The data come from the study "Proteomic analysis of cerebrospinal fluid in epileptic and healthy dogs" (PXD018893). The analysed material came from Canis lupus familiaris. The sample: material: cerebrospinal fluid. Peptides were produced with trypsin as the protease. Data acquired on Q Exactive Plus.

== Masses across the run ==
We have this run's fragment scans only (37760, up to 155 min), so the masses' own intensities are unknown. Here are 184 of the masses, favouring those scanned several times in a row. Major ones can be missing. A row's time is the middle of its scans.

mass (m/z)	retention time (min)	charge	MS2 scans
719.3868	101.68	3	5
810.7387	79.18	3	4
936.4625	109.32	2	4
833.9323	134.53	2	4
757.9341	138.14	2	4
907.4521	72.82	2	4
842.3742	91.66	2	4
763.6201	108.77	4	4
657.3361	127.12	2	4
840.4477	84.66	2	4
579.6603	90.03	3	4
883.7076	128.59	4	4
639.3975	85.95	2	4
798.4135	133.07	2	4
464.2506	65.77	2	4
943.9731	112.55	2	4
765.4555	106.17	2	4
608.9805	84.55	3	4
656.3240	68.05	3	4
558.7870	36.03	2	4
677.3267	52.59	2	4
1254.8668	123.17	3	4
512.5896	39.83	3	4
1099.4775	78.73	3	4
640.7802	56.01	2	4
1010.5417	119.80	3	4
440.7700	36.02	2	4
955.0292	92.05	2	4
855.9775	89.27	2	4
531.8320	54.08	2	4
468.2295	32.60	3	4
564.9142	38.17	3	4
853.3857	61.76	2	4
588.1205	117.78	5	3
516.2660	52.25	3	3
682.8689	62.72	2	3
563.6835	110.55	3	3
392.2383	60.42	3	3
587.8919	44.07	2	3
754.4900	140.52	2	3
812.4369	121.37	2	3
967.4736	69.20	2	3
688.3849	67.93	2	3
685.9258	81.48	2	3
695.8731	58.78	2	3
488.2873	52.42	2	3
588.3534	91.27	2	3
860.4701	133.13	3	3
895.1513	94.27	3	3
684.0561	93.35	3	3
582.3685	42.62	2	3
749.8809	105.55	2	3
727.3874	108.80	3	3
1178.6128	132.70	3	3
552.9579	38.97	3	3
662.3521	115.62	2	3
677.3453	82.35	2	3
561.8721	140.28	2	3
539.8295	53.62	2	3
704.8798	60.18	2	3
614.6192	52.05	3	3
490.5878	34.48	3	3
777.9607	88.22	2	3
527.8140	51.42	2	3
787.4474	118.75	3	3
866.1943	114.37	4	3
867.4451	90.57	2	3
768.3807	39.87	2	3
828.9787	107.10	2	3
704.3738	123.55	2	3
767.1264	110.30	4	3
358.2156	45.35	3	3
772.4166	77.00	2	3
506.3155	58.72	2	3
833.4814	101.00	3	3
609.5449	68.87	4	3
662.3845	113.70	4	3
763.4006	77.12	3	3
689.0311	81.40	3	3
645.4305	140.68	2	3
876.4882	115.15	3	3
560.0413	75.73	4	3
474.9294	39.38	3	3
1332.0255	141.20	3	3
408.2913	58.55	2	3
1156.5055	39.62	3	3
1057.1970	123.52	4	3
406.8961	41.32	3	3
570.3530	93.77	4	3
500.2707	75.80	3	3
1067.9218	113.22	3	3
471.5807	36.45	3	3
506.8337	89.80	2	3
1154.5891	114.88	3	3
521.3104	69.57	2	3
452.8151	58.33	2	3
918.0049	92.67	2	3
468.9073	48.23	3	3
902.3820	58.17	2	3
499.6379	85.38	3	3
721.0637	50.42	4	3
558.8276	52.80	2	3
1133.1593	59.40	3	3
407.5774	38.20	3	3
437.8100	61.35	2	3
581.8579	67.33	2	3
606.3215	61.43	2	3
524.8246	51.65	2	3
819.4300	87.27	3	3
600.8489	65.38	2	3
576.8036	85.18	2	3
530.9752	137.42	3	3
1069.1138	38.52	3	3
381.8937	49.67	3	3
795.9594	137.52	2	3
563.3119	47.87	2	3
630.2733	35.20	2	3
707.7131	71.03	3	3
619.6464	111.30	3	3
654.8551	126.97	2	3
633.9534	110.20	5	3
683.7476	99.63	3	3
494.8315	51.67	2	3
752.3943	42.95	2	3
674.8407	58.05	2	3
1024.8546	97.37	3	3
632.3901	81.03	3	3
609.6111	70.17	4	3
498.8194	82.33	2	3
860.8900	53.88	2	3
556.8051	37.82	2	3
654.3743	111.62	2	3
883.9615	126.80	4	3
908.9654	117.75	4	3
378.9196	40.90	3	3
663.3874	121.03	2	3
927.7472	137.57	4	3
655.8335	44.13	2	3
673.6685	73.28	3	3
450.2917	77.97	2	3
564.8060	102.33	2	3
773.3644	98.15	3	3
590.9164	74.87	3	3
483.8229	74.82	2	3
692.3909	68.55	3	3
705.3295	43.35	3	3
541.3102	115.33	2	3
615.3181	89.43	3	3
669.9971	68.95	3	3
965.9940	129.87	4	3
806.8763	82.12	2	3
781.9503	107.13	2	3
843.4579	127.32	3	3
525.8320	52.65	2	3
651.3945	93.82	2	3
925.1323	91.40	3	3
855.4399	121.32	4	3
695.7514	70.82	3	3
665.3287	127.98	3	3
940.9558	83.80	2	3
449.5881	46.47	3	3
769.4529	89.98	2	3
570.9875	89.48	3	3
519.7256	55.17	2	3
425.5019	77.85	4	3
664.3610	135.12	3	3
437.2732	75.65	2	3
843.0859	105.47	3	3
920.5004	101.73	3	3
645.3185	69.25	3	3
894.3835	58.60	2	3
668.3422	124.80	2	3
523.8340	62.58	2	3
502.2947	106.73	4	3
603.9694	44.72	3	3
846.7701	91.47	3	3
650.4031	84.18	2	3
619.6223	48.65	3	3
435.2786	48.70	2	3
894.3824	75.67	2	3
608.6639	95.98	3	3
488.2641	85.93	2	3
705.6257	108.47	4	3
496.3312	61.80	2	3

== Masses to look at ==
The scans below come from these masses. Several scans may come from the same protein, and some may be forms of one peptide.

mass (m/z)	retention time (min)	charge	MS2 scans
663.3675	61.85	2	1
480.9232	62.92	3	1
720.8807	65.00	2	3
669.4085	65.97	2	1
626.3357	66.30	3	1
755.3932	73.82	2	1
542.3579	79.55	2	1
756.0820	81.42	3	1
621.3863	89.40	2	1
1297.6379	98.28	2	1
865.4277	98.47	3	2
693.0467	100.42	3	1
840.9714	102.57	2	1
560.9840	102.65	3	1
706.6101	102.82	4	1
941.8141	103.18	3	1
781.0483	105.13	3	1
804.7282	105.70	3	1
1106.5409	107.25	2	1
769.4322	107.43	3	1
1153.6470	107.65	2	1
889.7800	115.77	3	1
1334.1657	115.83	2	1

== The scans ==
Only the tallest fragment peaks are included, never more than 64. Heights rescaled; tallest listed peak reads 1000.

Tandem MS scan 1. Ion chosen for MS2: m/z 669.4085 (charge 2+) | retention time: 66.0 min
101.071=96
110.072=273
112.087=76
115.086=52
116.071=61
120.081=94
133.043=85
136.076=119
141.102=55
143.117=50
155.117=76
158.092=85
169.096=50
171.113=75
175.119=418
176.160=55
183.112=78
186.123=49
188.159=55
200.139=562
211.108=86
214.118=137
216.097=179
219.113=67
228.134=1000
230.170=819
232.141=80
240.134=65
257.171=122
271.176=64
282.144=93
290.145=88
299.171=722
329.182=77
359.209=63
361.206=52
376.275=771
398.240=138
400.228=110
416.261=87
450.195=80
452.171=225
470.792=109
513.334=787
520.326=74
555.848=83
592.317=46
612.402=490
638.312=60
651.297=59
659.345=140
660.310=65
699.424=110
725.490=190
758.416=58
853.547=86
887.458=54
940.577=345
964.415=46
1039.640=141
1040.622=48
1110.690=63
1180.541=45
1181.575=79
ID: NLAVSQIVHK[TMT6plex] - 99%
Protein: Serpin family A member 3 (SERPINA3, A0A8P0NIS8)
Labelled peaks: 101.07: Q immonium | 110.07: H immonium | 143.12: internal AV-CO | 171.11: internal AV | 200.14: a_2 | 211.11: b_2-NH3 | 216.10: internal SQ | 228.13: b_2 | 230.17: cleaved tag | 271.18: a_3 | 282.14: b_3-NH3 | 299.17: b_3 | 329.18: internal SQI | 376.28: y_1 | 398.24: b_4 | 470.79: y_6^2 | 513.33: y_2 | 520.33: y_7^2 | 555.85: y_8^2 | 612.40: y_3 | 725.49: y_4 | 853.55: y_5 | 940.58: y_6 | 1039.64: y_7 | 1110.69: y_8

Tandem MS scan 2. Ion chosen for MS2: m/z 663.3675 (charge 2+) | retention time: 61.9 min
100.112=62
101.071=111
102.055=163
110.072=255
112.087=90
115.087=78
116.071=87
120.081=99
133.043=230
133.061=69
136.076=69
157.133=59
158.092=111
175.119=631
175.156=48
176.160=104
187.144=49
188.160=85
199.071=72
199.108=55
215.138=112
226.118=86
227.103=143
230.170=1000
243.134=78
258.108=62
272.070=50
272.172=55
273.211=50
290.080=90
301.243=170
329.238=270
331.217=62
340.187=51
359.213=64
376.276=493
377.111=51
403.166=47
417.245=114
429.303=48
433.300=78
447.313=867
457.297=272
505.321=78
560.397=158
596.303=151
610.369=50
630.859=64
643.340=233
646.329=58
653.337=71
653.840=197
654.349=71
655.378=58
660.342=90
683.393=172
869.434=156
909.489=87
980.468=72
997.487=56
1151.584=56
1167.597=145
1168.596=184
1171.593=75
ID: [TMT6plex]-VQPEPELER - 98%
Protein: Apolipoprotein E (APOE, P18649)
Labelled peaks: 101.07: Q immonium | 102.06: E immonium | 112.09: R-NH3 immonium | 158.09: y_1-NH3 | 175.12: y_1 | 230.17: cleaved tag | 301.24: a_1 | 329.24: b_1 | 340.19: internal PEL | 417.25: y_3 | 429.30: a_2 | 457.30: b_2 | 643.34: y_5 | 683.39: b_4 | 869.43: y_7 | 909.49: b_6 | 980.47: y_8-NH3 | 997.49: y_8

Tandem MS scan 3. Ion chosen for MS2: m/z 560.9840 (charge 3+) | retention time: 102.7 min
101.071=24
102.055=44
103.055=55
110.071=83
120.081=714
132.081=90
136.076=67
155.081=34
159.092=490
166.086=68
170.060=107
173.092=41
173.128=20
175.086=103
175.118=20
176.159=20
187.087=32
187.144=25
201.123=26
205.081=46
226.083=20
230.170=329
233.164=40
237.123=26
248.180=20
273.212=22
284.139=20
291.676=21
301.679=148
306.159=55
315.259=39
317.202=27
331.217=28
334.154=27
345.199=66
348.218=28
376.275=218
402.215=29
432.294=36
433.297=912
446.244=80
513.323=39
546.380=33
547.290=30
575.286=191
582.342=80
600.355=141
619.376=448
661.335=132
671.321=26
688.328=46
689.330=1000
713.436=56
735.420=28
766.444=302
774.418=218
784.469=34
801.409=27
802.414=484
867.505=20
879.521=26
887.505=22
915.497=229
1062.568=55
ID: [TMT6plex]-DTENILFWGK[TMT6plex] - 99%
Protein: Serpin family A member 3 (SERPINA3, A0A8P0NIS8)
Labelled peaks: 102.06: E immonium | 120.08: F immonium | 159.09: W immonium | 230.17: cleaved tag | 301.68: y_3-NH3^2 | 306.16: internal FW-CO | 317.20: a_1 | 334.15: internal FW | 345.20: b_1 | 376.28: y_1 | 433.30: y_2 | 446.24: b_2 | 547.29: a_3 | 575.29: b_3 | 619.38: y_3 | 661.34: a_4 | 671.32: b_4-H2O | 689.33: b_4 | 766.44: y_4 | 774.42: a_5 | 802.41: b_5 | 879.52: y_5 | 887.51: a_6 | 915.50: b_6 | 1062.57: b_7

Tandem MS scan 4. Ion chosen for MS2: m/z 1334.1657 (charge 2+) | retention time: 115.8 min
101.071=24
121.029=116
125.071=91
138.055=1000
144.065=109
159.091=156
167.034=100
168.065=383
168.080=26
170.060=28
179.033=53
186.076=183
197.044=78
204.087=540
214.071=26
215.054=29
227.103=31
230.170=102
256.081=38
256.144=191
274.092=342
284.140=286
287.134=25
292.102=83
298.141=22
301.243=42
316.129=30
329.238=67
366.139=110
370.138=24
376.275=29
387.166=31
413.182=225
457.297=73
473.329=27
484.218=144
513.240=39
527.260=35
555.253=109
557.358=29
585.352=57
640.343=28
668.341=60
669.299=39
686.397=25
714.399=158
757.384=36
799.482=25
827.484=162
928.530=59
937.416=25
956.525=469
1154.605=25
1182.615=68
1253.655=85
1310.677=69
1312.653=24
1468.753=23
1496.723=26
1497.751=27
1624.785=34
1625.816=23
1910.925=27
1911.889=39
ID: [TMT6plex]-VQQELEPEAGWQTGQPWEAALA - 99%
Protein: Apolipoprotein E (APOE, P18649)
Labelled peaks: 101.07: Q immonium | 159.09: W immonium | 230.17: cleaved tag | 287.13: internal QTG | 298.14: internal PEA | 301.24: a_1 | 329.24: b_1 | 387.17: internal WEA | 413.18: internal PWE | 457.30: b_2 | 484.22: internal PWEA | 555.25: internal PWEAA | 557.36: a_3 | 585.35: b_3 | 668.34: internal PWEAAL | 669.30: internal PEAGWQ | 714.40: b_4 | 757.38: y_7 | 799.48: a_5 | 827.48: b_5 | 928.53: a_6 | 956.53: b_6 | 1182.62: b_8 | 1253.66: b_9 | 1310.68: b_10 | 1624.79: b_12 | 1910.93: b_15

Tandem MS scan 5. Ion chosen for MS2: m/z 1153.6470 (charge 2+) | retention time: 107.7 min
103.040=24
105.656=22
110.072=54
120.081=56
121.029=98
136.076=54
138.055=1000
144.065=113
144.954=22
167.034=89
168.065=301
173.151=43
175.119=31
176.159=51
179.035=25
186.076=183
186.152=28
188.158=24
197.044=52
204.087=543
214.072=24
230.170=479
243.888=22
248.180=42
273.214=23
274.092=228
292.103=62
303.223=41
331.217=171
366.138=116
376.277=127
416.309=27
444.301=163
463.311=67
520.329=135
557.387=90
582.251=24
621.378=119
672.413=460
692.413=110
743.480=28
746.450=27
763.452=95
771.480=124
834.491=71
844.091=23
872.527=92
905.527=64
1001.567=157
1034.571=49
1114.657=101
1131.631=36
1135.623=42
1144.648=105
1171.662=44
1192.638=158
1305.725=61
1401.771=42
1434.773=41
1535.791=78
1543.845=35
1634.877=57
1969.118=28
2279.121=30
ID: [TMT6plex]-TLLDVTELGTEAAAATGSK[TMT6plex] - 99%
Protein: Serpin family A member 3 (SERPINA3, A0A8P0NIS8)
Labelled peaks: 230.17: cleaved tag | 303.22: a_1 | 331.22: b_1 | 376.28: y_1 | 416.31: a_2 | 444.30: b_2 | 463.31: y_2 | 520.33: y_3 | 557.39: b_3 | 621.38: y_4 | 672.41: b_4 | 692.41: y_5 | 763.45: y_6 | 771.48: b_5 | 834.49: y_7 | 872.53: b_6 | 905.53: y_8 | 1001.57: b_7 | 1034.57: y_9 | 1114.66: b_8 | 1135.62: y_10 | 1144.65: precursor-H2O^2 | 1192.64: y_11 | 1305.73: y_12 | 1401.77: b_11 | 1434.77: y_13 | 1543.85: b_13 | 1634.88: y_15

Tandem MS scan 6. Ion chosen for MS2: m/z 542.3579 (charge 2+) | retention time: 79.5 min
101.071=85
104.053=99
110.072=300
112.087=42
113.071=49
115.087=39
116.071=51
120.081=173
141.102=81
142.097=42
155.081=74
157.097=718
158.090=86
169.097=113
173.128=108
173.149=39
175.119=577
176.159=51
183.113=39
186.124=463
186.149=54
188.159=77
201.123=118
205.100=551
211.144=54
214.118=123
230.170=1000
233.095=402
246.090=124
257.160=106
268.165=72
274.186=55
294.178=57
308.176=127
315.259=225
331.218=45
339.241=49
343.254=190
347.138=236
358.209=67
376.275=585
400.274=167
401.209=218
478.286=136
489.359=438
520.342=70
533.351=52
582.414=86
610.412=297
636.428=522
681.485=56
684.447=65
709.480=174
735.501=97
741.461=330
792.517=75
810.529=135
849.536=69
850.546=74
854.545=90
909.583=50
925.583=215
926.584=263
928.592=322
ID: [TMT6plex]-IGPLVTVR - 99%
Protein: Serpin family A member 3 (SERPINA3, A0A8P0NIS8)
Labelled peaks: 112.09: R-NH3 immonium | 158.09: y_1-NH3 | 175.12: y_1 | 230.17: cleaved tag | 257.16: y_2-NH3 | 268.17: internal GPL | 274.19: y_2 | 315.26: a_1 | 343.25: b_1 | 358.21: y_3-NH3 | 400.27: b_2 | 533.35: precursor-H2O^2 | 582.41: a_4 | 610.41: b_4 | 681.49: a_5 | 709.48: b_5 | 741.46: y_7 | 792.52: b_6-H2O | 810.53: b_6

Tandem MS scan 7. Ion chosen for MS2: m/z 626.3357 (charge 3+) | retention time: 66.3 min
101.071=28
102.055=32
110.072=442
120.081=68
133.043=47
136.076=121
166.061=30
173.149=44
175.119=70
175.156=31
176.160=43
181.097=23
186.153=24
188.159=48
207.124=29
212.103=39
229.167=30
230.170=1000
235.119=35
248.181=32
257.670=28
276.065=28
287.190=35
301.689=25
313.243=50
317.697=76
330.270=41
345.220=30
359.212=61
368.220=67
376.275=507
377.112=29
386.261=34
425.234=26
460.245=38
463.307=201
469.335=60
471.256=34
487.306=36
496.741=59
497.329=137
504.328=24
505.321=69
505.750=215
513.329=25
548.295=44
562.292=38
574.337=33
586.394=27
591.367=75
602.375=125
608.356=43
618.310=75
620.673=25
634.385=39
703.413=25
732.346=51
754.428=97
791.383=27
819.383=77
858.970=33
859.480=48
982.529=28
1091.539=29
ID: [TMT6plex]-GPLHTC[Carbamidomethyl]DIYQSK[TMT6plex] - 99%
Protein: Angiotensin-converting enzyme (Q3HTU3)
Labelled peaks: 101.07: Q immonium | 110.07: H immonium | 133.04: C(cam) immonium | 136.08: Y immonium | 230.17: cleaved tag | 276.07: internal C[Carbamidomethyl]D | 287.19: b_1 | 317.70: b_4^2 | 359.21: b_5-H2O^2 | 368.22: b_5^2 | 376.28: y_1 | 377.11: internal TC[Carbamidomethyl]D | 463.31: y_2 | 469.34: a_3 | 496.74: b_7-H2O^2 | 497.33: b_3 | 505.75: b_7^2 | 562.29: b_8^2 | 574.34: y_3-NH3 | 591.37: y_3 | 634.39: b_4 | 754.43: y_4 | 982.53: y_6

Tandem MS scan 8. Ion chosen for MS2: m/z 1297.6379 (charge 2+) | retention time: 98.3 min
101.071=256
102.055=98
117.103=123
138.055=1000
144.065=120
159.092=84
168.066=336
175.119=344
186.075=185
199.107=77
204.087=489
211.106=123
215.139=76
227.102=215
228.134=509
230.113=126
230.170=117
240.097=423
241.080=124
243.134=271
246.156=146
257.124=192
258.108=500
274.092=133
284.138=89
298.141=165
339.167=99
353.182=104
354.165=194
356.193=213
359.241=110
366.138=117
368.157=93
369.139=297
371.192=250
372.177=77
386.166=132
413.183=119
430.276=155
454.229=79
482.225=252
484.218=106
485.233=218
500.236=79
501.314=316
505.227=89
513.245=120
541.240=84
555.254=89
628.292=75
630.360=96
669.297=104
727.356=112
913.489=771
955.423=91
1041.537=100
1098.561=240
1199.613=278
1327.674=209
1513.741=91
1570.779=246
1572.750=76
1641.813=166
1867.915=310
ID: VQQELEPEAGWQTGQPWEAALAR - 99%
Protein: Apolipoprotein E (APOE, P18649)
Labelled peaks: 101.07: Q immonium | 102.06: E immonium | 159.09: W immonium | 175.12: y_1 | 211.11: b_2-NH3 | 228.13: b_2 | 240.10: internal EAG-H2O | 246.16: y_2 | 258.11: internal EAG | 298.14: internal PEA | 339.17: b_3-NH3 | 353.18: internal QEL-H2O | 354.17: internal ELE-H2O | 356.19: b_3 | 359.24: y_3 | 368.16: internal QQE-H2O | 371.19: internal QEL | 372.18: internal ELE | 386.17: internal QQE | 413.18: internal PWE | 430.28: y_4 | 484.22: internal PWEA | 485.23: b_4 | 500.24: internal QELE | 501.31: y_5 | 541.24: internal QPWE | 555.25: internal PWEAA | 630.36: y_6 | 669.30: internal PEAGWQ | 727.36: b_6 | 913.49: y_8 | 1041.54: y_9 | 1098.56: y_10 | 1199.61: y_11 | 1327.67: y_12 | 1513.74: y_13 | 1570.78: y_14 | 1641.81: y_15 | 1867.92: y_17

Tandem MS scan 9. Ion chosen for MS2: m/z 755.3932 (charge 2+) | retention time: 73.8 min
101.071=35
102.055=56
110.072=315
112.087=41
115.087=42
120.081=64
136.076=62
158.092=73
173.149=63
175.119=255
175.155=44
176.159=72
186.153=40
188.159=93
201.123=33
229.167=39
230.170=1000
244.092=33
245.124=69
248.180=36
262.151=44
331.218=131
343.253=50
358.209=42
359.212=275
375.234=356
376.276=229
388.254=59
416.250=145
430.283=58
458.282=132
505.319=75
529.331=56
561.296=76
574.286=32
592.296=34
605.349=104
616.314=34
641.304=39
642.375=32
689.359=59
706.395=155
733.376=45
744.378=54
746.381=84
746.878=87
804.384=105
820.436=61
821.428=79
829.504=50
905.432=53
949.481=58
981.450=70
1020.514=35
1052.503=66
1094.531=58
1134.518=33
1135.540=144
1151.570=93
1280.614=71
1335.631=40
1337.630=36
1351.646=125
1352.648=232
ID: [TMT6plex]-EVFTNEADLSR - 99%
Protein: Serpin family A member 3 (SERPINA3, A0A8P0NIS8)
Labelled peaks: 102.06: E immonium | 112.09: R-NH3 immonium | 120.08: F immonium | 158.09: y_1-NH3 | 175.12: y_1 | 201.12: internal LS | 230.17: cleaved tag | 244.09: internal NE | 245.12: y_2-NH3 | 262.15: y_2 | 331.22: a_1 | 358.21: y_3-NH3 | 359.21: b_1 | 375.23: y_3 | 430.28: a_2 | 458.28: b_2 | 561.30: y_5 | 605.35: b_3 | 706.40: b_4 | 746.38: precursor-H2O^2 | 746.88: precursor-NH3^2 | 804.38: y_7 | 820.44: b_5 | 905.43: y_8 | 949.48: b_6 | 1020.51: b_7 | 1052.50: y_9 | 1135.54: b_8 | 1151.57: y_10

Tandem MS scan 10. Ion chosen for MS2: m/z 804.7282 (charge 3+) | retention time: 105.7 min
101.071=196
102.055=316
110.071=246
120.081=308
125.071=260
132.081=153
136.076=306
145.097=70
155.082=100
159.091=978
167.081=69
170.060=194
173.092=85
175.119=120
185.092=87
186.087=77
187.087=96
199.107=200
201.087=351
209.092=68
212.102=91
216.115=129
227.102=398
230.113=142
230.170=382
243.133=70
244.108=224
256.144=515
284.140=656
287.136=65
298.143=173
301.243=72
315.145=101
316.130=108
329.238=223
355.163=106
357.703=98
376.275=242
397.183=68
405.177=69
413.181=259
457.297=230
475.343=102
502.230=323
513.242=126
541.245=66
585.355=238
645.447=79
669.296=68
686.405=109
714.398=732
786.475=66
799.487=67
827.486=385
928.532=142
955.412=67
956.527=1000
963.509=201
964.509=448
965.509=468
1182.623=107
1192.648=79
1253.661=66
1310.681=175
Relative to scan 4, this peptide measures about 255.15 Da lighter. Recurring here: that scan's b_2, b_3, b_4, b_5, b_6, b_8, b_9 and b_10. Moved by the same mass: that scan's y_7 to 502.23 (y_4 here).
ID: [TMT6plex]-VQQELEPEAGWQTGQPWEA - 99%
Protein: Apolipoprotein E (APOE, P18649)
Labelled peaks: 101.07: Q immonium | 102.06: E immonium | 159.09: W immonium | 201.09: y_2-H2O | 230.17: cleaved tag | 287.14: internal QTG | 301.24: a_1 | 315.15: internal AGW | 329.24: b_1 | 355.16: internal PEAG | 405.18: y_3 | 413.18: internal PWE | 457.30: b_2 | 502.23: y_4 | 585.36: b_3 | 669.30: y_6-H2O | 686.41: a_4 | 714.40: b_4 | 799.49: a_5 | 827.49: b_5 | 928.53: a_6 | 956.53: b_6 | 1182.62: b_8 | 1253.66: b_9 | 1310.68: b_10

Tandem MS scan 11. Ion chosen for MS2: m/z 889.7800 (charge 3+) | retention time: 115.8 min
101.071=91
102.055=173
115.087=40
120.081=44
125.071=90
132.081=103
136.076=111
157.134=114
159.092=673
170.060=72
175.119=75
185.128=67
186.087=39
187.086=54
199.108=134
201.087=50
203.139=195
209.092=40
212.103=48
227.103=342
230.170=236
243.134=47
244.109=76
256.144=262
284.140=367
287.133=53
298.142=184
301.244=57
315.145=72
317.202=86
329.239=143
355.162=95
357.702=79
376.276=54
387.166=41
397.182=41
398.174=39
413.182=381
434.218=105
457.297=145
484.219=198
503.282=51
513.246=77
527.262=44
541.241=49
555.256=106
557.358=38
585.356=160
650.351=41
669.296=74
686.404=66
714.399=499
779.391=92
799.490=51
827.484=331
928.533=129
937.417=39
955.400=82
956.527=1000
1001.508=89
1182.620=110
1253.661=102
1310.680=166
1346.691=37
Same neutral mass as scan 4, in a different charge state and at about the same time. Recurring here: that scan's b_2, b_3, b_4, b_5, b_6, b_8, b_9 and b_10.
ID: [TMT6plex]-VQQELEPEAGWQTGQPWEAALA - 90%
Protein: Apolipoprotein E (APOE, P18649)
Labelled peaks: 101.07: Q immonium | 102.06: E immonium | 159.09: W immonium | 185.13: y_2-H2O | 186.09: internal GQ | 199.11: internal EP-CO | 201.09: internal EA | 203.14: y_2 | 209.09: internal EP-H2O | 227.10: internal EP | 230.17: cleaved tag | 243.13: internal EL | 244.11: internal GW | 256.14: internal PW-CO | 284.14: internal PW | 287.13: internal QTG | 298.14: internal PEA | 301.24: a_1 | 315.15: internal WQ | 329.24: b_1 | 355.16: internal PEAG | 387.17: internal WEA | 413.18: internal PWE | 457.30: b_2 | 484.22: internal PWEA | 541.24: internal QPWE | 555.26: internal PWEAA | 557.36: a_3 | 585.36: b_3 | 669.30: internal PEAGWQ | 686.40: a_4 | 714.40: b_4 | 799.49: a_5 | 827.48: b_5 | 928.53: a_6 | 956.53: b_6 | 1182.62: b_8 | 1253.66: b_9 | 1310.68: b_10

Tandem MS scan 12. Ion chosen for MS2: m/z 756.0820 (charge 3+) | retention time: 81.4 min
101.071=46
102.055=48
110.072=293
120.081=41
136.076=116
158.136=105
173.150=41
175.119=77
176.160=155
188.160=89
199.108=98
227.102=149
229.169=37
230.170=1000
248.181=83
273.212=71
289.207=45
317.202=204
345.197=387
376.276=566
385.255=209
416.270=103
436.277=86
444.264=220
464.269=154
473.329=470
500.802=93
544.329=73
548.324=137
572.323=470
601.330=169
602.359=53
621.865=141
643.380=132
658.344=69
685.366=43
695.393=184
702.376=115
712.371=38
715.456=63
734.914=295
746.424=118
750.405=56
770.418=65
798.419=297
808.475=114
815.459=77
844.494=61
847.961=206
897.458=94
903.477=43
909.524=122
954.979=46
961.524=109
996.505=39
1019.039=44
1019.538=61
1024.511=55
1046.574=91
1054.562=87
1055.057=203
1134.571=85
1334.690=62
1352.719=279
ID: [TMT6plex]-DVQPEPELERELEPK[TMT6plex] - 99%
Protein: Apolipoprotein E (APOE, P18649)
Labelled peaks: 101.07: Q immonium | 102.06: E immonium | 199.11: internal PE-CO | 227.10: internal PE | 230.17: cleaved tag | 317.20: a_1 | 345.20: b_1 | 376.28: y_1 | 416.27: a_2 | 444.26: b_2 | 473.33: y_2 | 500.80: y_6^2 | 544.33: a_3 | 572.32: b_3 | 621.87: y_8^2 | 715.46: y_4 | 734.91: y_10^2 | 750.41: precursor-NH3^3 | 798.42: b_5 | 844.49: y_5 | 847.96: y_12^2 | 897.46: b_13^2 | 903.48: y_13-NH3^2 | 961.52: y_14^2 | 1024.51: b_7

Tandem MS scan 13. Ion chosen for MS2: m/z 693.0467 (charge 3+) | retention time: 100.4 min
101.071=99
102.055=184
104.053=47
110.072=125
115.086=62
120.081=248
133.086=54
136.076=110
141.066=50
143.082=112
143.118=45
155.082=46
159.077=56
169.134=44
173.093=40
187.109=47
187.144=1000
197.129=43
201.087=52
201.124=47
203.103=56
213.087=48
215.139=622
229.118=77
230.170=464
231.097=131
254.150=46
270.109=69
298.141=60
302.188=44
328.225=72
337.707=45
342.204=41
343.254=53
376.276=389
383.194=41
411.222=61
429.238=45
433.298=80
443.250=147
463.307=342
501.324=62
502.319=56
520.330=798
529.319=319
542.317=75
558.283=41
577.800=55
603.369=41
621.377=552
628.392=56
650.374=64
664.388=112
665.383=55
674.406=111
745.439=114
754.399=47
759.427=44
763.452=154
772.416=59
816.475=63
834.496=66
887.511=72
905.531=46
Compared with scan 5, the neutral mass is about 229.16 Da lighter. Shared peaks include scan 5's y_1, y_2, y_3, y_4, y_6, y_7 and y_8. Shifted by that mass: that scan's b_2 to 215.14, b_3 to 328.23, b_4 to 443.25, b_5 to 542.32, b_7 to 772.42.
ID: TLLDVTELGTEAAAATGSK[TMT6plex] - 99%
Protein: Serpin family A member 3 (SERPINA3, A0A8P0NIS8)
Labelled peaks: 102.06: E immonium | 115.09: internal AA-CO | 141.07: internal GT-H2O | 143.08: internal AA | 155.08: internal AT-H2O | 159.08: internal GT | 173.09: internal AT | 187.14: a_2 | 197.13: b_2-H2O | 201.09: internal EA | 201.12: internal VT | 203.10: internal TE-CO | 213.09: internal TE-H2O | 215.14: b_2 | 229.12: internal LD | 230.17: cleaved tag | 231.10: internal TE | 302.19: y_4-H2O^2 | 328.23: b_3 | 337.71: y_5-H2O^2 | 342.20: internal LLD | 376.28: y_1 | 429.24: internal LDVT | 443.25: b_4 | 463.31: y_2 | 502.32: y_3-H2O | 520.33: y_3 | 542.32: b_5 | 603.37: y_4-H2O | 621.38: y_4 | 674.41: y_5-H2O | 745.44: y_6-H2O | 754.40: b_7-H2O | 763.45: y_6 | 772.42: b_7 | 816.48: y_7-H2O | 834.50: y_7 | 887.51: y_8-H2O | 905.53: y_8

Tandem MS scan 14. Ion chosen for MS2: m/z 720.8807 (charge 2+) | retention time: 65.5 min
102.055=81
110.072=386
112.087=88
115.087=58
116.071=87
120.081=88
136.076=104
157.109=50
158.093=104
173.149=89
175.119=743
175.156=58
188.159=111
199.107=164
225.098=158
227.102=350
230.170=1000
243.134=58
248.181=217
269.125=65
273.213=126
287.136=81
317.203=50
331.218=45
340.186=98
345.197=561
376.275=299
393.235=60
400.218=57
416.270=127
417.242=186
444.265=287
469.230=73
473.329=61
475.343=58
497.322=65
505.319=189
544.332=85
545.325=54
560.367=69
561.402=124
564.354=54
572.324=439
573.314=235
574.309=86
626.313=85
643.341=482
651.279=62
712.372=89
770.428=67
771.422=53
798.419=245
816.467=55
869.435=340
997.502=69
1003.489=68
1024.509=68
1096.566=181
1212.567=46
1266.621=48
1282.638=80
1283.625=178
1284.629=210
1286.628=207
Against scan 2, the neutral mass is about 115.03 Da heavier. Shared peaks include that scan's y_1, y_3, y_5, y_7 and y_8. Moved by the same mass: scan 2's b_1 to 444.27 (b_2 here), b_2 to 572.32 (b_3 here), b_4 to 798.42 (b_5 here), b_6 to 1024.51 (b_7 here).
ID: [TMT6plex]-DVQPEPELER - 99%
Protein: Apolipoprotein E (APOE, P18649)
Labelled peaks: 102.06: E immonium | 112.09: R-NH3 immonium | 157.11: y_1-H2O | 158.09: y_1-NH3 | 175.12: y_1 | 199.11: internal PE-CO | 227.10: internal PE | 230.17: cleaved tag | 243.13: internal EL | 287.14: y_2-NH3 | 317.20: a_1 | 340.19: internal PEL | 345.20: b_1 | 400.22: y_3-NH3 | 416.27: a_2 | 417.24: y_3 | 444.27: b_2 | 469.23: internal EPEL | 544.33: a_3 | 572.32: b_3 | 626.31: y_5-NH3 | 643.34: y_5 | 712.37: precursor-NH3^2 | 770.43: a_5 | 798.42: b_5 | 869.44: y_7 | 997.50: y_8 | 1024.51: b_7 | 1096.57: y_9

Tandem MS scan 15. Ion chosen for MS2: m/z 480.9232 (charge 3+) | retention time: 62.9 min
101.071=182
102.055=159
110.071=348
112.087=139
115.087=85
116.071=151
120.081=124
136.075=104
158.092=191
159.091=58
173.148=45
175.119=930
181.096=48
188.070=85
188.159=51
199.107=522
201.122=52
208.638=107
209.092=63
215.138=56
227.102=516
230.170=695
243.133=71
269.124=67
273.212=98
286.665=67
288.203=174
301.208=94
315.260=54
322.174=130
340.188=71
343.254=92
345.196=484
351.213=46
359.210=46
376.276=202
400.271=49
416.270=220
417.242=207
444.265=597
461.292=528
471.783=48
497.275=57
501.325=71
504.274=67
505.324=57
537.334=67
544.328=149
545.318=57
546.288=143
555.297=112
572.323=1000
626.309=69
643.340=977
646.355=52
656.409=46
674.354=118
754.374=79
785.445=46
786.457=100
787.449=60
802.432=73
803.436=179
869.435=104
Same neutral mass as scan 14, at another charge, but 3 min earlier. Recurring here: scan 14's b_1, b_2, b_3, y_1, y_3, y_5 and y_7.
ID: [TMT6plex]-DVQPEPELER - 99%
Protein: Apolipoprotein E (APOE, P18649)
Labelled peaks: 101.07: Q immonium | 102.06: E immonium | 112.09: R-NH3 immonium | 158.09: y_1-NH3 | 175.12: y_1 | 199.11: internal PE-CO | 209.09: internal PE-H2O | 215.14: internal EL-CO | 227.10: internal PE | 230.17: cleaved tag | 243.13: internal EL | 322.17: y_5^2 | 340.19: internal PEL | 345.20: b_1 | 416.27: a_2 | 417.24: y_3 | 444.27: b_2 | 544.33: a_3 | 546.29: y_4 | 555.30: b_3-NH3 | 572.32: b_3 | 626.31: y_5-NH3 | 643.34: y_5 | 754.37: y_6-H2O | 869.44: y_7

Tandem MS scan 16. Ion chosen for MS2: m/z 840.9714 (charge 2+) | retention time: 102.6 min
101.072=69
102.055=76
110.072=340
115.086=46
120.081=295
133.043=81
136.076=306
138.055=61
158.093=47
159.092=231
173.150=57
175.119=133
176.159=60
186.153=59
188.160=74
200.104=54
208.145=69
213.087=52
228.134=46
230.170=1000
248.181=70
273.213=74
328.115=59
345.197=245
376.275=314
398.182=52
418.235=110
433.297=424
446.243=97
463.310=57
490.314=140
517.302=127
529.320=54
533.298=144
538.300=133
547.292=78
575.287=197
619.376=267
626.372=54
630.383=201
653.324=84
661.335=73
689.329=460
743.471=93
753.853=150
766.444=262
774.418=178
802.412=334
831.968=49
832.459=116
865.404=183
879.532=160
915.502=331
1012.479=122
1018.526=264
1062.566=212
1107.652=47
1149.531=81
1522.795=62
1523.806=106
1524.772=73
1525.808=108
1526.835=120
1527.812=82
The same neutral mass as scan 3, at another charge and at about the same time. Shared peaks include that scan's b_5, b_6, b_7, y_1, y_2, y_3, y_4 and y_5.
ID: [TMT6plex]-DTENILFWGK[TMT6plex] - 99%
Protein: Serpin family A member 3 (SERPINA3, A0A8P0NIS8)
Labelled peaks: 102.06: E immonium | 120.08: F immonium | 159.09: W immonium | 228.13: internal NI | 230.17: cleaved tag | 345.20: b_1 | 376.28: y_1 | 433.30: y_2 | 446.24: b_2 | 547.29: a_3 | 575.29: b_3 | 619.38: y_3 | 661.34: a_4 | 689.33: b_4 | 766.44: y_4 | 774.42: a_5 | 802.41: b_5 | 831.97: precursor-H2O^2 | 832.46: precursor-NH3^2 | 879.53: y_5 | 915.50: b_6 | 1062.57: b_7

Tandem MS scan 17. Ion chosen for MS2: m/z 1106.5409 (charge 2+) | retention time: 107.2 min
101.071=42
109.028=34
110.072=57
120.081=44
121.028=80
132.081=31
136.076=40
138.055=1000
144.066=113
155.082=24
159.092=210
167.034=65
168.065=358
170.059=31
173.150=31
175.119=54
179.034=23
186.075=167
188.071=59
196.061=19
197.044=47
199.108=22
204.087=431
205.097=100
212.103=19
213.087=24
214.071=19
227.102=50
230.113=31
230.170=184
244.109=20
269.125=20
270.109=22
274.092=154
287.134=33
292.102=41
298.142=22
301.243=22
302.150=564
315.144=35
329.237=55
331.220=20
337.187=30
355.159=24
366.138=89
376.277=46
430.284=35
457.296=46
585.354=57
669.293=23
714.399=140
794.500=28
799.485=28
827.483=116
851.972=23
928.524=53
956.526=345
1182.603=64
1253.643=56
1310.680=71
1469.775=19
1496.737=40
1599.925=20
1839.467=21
Against scan 10, the neutral mass is about 200.10 Da lighter. Shared peaks include scan 10's b_2, b_3, b_4, b_5, b_6, b_8, b_9 and b_10.
ID: [TMT6plex]-VQQELEPEAGWQTGQPW - 90%
Protein: Apolipoprotein E (APOE, P18649)
Labelled peaks: 101.07: Q immonium | 159.09: W immonium | 205.10: y_1 | 230.17: cleaved tag | 269.13: internal QTG-H2O | 287.13: internal QTG | 301.24: a_1 | 302.15: y_2 | 315.14: internal AGW | 329.24: b_1 | 355.16: internal PEAG | 457.30: b_2 | 585.35: b_3 | 714.40: b_4 | 799.49: a_5 | 827.48: b_5 | 928.52: a_6 | 956.53: b_6 | 1182.60: b_8 | 1253.64: b_9 | 1310.68: b_10 | 1496.74: b_11

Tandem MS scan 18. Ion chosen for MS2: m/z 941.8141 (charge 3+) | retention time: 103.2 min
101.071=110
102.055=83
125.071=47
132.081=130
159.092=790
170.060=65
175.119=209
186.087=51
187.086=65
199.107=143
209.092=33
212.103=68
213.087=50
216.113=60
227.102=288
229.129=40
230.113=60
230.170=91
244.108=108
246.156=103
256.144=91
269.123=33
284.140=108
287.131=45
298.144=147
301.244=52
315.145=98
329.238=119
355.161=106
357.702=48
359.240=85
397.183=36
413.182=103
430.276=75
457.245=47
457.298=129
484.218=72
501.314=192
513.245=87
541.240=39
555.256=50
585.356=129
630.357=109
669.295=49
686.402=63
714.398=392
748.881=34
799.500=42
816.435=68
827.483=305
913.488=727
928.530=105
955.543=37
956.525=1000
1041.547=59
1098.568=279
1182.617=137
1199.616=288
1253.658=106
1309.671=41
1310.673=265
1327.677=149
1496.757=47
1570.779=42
Relative to scan 8, this peptide measures about 229.16 Da heavier. Recurring here: that scan's y_5, y_6, y_8, y_9, y_10, y_11, y_12 and y_14. Moved by the same mass: that scan's b_2 to 457.30, b_3 to 585.36, b_4 to 714.40, b_6 to 956.53.
ID: [TMT6plex]-VQQELEPEAGWQTGQPWEAALAR - 99%
Protein: Apolipoprotein E (APOE, P18649)
Labelled peaks: 101.07: Q immonium | 102.06: E immonium | 159.09: W immonium | 175.12: y_1 | 186.09: internal GQ | 199.11: internal EP-CO | 209.09: internal EP-H2O | 212.10: internal QT-H2O | 216.11: internal GW-CO | 227.10: internal EP | 229.13: y_2-NH3 | 230.11: internal QT | 230.17: cleaved tag | 244.11: internal GW | 246.16: y_2 | 256.14: internal PW-CO | 284.14: internal PW | 301.24: a_1 | 315.15: internal WQ | 329.24: b_1 | 355.16: internal PEAG | 359.24: y_3 | 413.18: internal PWE | 430.28: y_4 | 457.25: y_8^2 | 457.30: b_2 | 484.22: internal PWEA | 501.31: y_5 | 541.24: internal QPWE | 555.26: internal PWEAA | 585.36: b_3 | 630.36: y_6 | 669.30: internal PEAGWQ | 686.40: a_4 | 714.40: b_4 | 816.44: y_7 | 827.48: b_5 | 913.49: y_8 | 928.53: a_6 | 956.53: b_6 | 1041.55: y_9 | 1098.57: y_10 | 1182.62: b_8 | 1199.62: y_11 | 1253.66: b_9 | 1309.67: y_12-H2O | 1310.67: b_10 | 1327.68: y_12 | 1496.76: b_11 | 1570.78: y_14

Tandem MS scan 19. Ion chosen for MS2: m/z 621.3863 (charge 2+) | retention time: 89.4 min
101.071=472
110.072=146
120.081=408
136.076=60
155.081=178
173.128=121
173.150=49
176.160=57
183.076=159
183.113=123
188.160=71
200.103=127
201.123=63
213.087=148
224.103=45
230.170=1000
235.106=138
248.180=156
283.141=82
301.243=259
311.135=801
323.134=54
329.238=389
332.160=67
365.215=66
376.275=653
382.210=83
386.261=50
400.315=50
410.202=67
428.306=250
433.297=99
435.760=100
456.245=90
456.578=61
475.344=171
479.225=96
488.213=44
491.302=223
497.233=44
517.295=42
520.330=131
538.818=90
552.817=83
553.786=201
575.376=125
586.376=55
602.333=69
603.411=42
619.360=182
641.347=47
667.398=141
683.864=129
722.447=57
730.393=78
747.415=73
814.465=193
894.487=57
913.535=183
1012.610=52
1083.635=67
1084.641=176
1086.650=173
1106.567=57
ID: [TMT6plex]-VVFFSGK[TMT6plex] - 99%
Protein: Serpin family A member 3 (SERPINA3, A0A8P0NIS8)
Labelled peaks: 120.08: F immonium | 230.17: cleaved tag | 301.24: a_1 | 329.24: b_1 | 376.28: y_1 | 400.32: a_2 | 428.31: b_2 | 433.30: y_2 | 520.33: y_3 | 575.38: b_3 | 667.40: y_4 | 722.45: b_4 | 814.47: y_5 | 913.54: y_6

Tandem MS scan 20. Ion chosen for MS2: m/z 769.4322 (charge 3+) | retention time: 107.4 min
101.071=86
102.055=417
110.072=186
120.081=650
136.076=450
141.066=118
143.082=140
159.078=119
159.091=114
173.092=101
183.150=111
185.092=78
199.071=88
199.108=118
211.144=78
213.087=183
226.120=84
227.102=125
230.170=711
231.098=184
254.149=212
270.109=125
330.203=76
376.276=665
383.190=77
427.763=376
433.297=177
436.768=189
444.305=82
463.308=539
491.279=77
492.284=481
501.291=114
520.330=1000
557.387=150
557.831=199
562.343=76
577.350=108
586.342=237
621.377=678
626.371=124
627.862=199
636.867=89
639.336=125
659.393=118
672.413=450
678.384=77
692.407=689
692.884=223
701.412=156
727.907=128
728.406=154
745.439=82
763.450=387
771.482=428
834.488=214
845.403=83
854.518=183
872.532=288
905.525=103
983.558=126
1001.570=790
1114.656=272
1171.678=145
The same neutral mass as scan 5, in a different charge state and at about the same time. The peaks in common include that scan's y_1, y_2, y_3, y_4, y_5, y_6, y_7 and y_8.
ID: [TMT6plex]-TLLDVTELGTEAAAATGSK[TMT6plex] - 99%
Protein: Serpin family A member 3 (SERPINA3, A0A8P0NIS8)
Labelled peaks: 102.06: E immonium | 141.07: internal GT-H2O | 143.08: internal AA | 159.08: internal GT | 173.09: internal AT | 213.09: internal TE-H2O | 230.17: cleaved tag | 231.10: internal TE | 376.28: y_1 | 444.31: b_2 | 463.31: y_2 | 520.33: y_3 | 557.39: b_3 | 621.38: y_4 | 672.41: b_4 | 692.41: y_5 | 745.44: y_6-H2O | 763.45: y_6 | 771.48: b_5 | 834.49: y_7 | 854.52: b_6-H2O | 872.53: b_6 | 905.53: y_8 | 983.56: b_7-H2O | 1001.57: b_7 | 1114.66: b_8 | 1171.68: b_9

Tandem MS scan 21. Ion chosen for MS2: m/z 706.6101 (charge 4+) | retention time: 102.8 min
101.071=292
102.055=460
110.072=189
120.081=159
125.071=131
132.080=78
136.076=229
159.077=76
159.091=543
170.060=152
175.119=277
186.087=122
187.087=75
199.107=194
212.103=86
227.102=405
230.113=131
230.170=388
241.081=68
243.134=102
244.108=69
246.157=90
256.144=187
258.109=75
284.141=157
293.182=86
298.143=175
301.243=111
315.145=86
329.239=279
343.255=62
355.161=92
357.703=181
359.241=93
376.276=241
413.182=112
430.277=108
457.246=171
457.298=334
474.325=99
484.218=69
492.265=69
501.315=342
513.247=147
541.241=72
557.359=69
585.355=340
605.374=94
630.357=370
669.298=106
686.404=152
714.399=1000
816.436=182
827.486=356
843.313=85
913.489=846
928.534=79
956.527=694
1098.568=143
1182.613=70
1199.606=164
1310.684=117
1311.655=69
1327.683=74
Same neutral mass as scan 18, at another charge and at about the same time. The peaks in common include that scan's y_5, y_6, y_7, y_8, y_8^2, y_10, y_11 and y_12.
ID: [TMT6plex]-VQQELEPEAGWQTGQPWEAALAR - 99%
Protein: Apolipoprotein E (APOE, P18649)
Labelled peaks: 101.07: Q immonium | 102.06: E immonium | 159.08: internal TG | 159.09: W immonium | 175.12: y_1 | 186.09: internal GQ | 199.11: internal EP-CO | 212.10: internal QT-H2O | 227.10: internal EP | 230.11: internal QT | 230.17: cleaved tag | 243.13: internal EL | 244.11: internal GW | 246.16: y_2 | 256.14: internal PW-CO | 258.11: internal QE | 284.14: internal PW | 301.24: a_1 | 315.15: internal WQ | 329.24: b_1 | 355.16: internal PEAG | 359.24: y_3 | 413.18: internal PWE | 430.28: y_4 | 457.25: y_8^2 | 457.30: b_2 | 484.22: internal PWEA | 501.32: y_5 | 541.24: internal QPWE | 557.36: a_3 | 585.36: b_3 | 630.36: y_6 | 669.30: internal PEAGWQ | 686.40: a_4 | 714.40: b_4 | 816.44: y_7 | 827.49: b_5 | 913.49: y_8 | 928.53: a_6 | 956.53: b_6 | 1098.57: y_10 | 1182.61: b_8 | 1199.61: y_11 | 1310.68: b_10 | 1327.68: y_12

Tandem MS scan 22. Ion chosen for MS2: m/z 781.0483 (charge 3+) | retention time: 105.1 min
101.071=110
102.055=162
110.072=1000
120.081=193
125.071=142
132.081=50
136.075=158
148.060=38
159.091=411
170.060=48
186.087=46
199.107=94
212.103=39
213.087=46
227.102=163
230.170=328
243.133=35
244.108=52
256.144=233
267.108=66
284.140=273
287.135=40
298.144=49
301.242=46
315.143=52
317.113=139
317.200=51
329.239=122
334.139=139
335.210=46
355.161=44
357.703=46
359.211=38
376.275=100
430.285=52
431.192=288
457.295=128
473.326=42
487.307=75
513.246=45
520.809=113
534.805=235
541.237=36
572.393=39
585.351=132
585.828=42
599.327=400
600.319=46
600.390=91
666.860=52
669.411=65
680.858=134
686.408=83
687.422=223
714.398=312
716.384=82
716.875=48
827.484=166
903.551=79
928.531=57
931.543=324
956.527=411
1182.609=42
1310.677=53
Compared with scan 10, this peptide measures about 71.04 Da lighter. The peaks in common include scan 10's b_1, b_2, b_3, b_4, b_5, b_6, b_8 and b_10. Moved by the same mass: that scan's y_3 to 334.14 (y_2 here), y_4 to 431.19 (y_3 here).
ID: [TMT6plex]-VQQELEPEAGWQTGQPWE - 99%
Protein: Apolipoprotein E (APOE, P18649)
Labelled peaks: 101.07: Q immonium | 102.06: E immonium | 148.06: y_1 | 159.09: W immonium | 230.17: cleaved tag | 287.14: internal QTG | 301.24: a_1 | 315.14: internal AGW | 329.24: b_1 | 334.14: y_2 | 355.16: internal PEAG | 431.19: y_3 | 457.30: b_2 | 541.24: y_4-H2O | 585.35: b_3 | 714.40: b_4 | 827.48: b_5 | 928.53: a_6 | 956.53: b_6 | 1182.61: b_8 | 1310.68: b_10

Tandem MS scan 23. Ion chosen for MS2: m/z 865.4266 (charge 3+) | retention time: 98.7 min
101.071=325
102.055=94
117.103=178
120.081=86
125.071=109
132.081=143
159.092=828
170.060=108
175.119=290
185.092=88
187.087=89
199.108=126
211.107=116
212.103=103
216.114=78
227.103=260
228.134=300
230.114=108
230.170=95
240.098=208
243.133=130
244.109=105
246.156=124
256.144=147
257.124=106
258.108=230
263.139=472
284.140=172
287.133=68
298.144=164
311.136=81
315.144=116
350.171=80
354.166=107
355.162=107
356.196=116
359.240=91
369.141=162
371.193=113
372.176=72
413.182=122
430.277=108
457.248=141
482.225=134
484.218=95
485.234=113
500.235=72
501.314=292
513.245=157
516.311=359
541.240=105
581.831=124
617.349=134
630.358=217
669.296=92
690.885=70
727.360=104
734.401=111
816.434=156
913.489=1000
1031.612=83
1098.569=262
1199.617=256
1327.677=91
The same neutral mass as scan 8, in a different charge state and at about the same time. The peaks in common include that scan's y_3, y_4, y_5, y_6, y_8, y_10, y_11 and y_12.
ID: VQQELEPEAGWQTGQPWEAALAR - 99%
Protein: Apolipoprotein E (APOE, P18649)
Labelled peaks: 101.07: Q immonium | 102.06: E immonium | 159.09: W immonium | 175.12: y_1 | 199.11: internal EP-CO | 211.11: b_2-NH3 | 212.10: internal QT-H2O | 216.11: internal GW-CO | 227.10: internal EP | 228.13: b_2 | 230.11: internal QT | 240.10: internal QE-H2O | 243.13: internal EL | 244.11: internal GW | 246.16: y_2 | 256.14: internal PW-CO | 257.12: internal QQ | 258.11: internal QE | 284.14: internal PW | 287.13: internal QTG | 315.14: internal WQ | 354.17: internal ELE-H2O | 355.16: internal PEAG | 356.20: b_3 | 359.24: y_3 | 371.19: internal QEL | 372.18: internal ELE | 413.18: internal PWE | 430.28: y_4 | 457.25: y_8^2 | 484.22: internal PWEA | 485.23: b_4 | 500.24: internal QELE | 501.31: y_5 | 541.24: internal QPWE | 630.36: y_6 | 669.30: internal PEAGWQ | 727.36: b_6 | 816.43: y_7 | 913.49: y_8 | 1098.57: y_10 | 1199.62: y_11 | 1327.68: y_12

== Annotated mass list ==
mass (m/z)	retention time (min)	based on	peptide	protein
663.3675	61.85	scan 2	[TMT6plex]-VQPEPELER	APOE
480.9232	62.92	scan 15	[TMT6plex]-DVQPEPELER	APOE
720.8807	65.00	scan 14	[TMT6plex]-DVQPEPELER	APOE
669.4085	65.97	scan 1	NLAVSQIVHK[TMT6plex]	SERPINA3
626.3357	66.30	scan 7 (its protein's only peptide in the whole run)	[TMT6plex]-GPLHTC[Carbamidomethyl]DIYQSK[TMT6plex]	Angiotensin-converting enzyme (Q3HTU3) (rests on one peptide)
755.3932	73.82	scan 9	[TMT6plex]-EVFTNEADLSR	SERPINA3
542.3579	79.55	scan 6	[TMT6plex]-IGPLVTVR	SERPINA3
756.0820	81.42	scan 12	[TMT6plex]-DVQPEPELERELEPK[TMT6plex]	APOE
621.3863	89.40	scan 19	[TMT6plex]-VVFFSGK[TMT6plex]	SERPINA3
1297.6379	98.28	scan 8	VQQELEPEAGWQTGQPWEAALAR	APOE
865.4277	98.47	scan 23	VQQELEPEAGWQTGQPWEAALAR	APOE
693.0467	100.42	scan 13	TLLDVTELGTEAAAATGSK[TMT6plex]	SERPINA3
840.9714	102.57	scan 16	[TMT6plex]-DTENILFWGK[TMT6plex]	SERPINA3
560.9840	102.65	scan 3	[TMT6plex]-DTENILFWGK[TMT6plex]	SERPINA3
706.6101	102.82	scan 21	[TMT6plex]-VQQELEPEAGWQTGQPWEAALAR	APOE
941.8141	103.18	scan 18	[TMT6plex]-VQQELEPEAGWQTGQPWEAALAR	APOE
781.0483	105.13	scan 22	[TMT6plex]-VQQELEPEAGWQTGQPWE	APOE
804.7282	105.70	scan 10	[TMT6plex]-VQQELEPEAGWQTGQPWEA	APOE
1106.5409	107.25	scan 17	[TMT6plex]-VQQELEPEAGWQTGQPW	APOE
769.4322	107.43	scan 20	[TMT6plex]-TLLDVTELGTEAAAATGSK[TMT6plex]	SERPINA3
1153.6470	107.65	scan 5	[TMT6plex]-TLLDVTELGTEAAAATGSK[TMT6plex]	SERPINA3
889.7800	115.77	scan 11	[TMT6plex]-VQQELEPEAGWQTGQPWEAALA	APOE
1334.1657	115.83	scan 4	[TMT6plex]-VQQELEPEAGWQTGQPWEAALA	APOE

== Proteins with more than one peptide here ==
- Scans 1, 3, 5, 6, 9, 13, 16, 19 and 20: 6 peptides of Serpin family A member 3 (SERPINA3, A0A8P0NIS8). These scans cover residues 336-346, 352-395 and 408-417 of its 424 residues.
- Scans 2, 4, 8, 10, 11, 12, 14, 15, 17, 18, 21, 22 and 23: 8 peptides of Apolipoprotein E (APOE, P18649). These scans cover residues 19-56 of its 323 residues.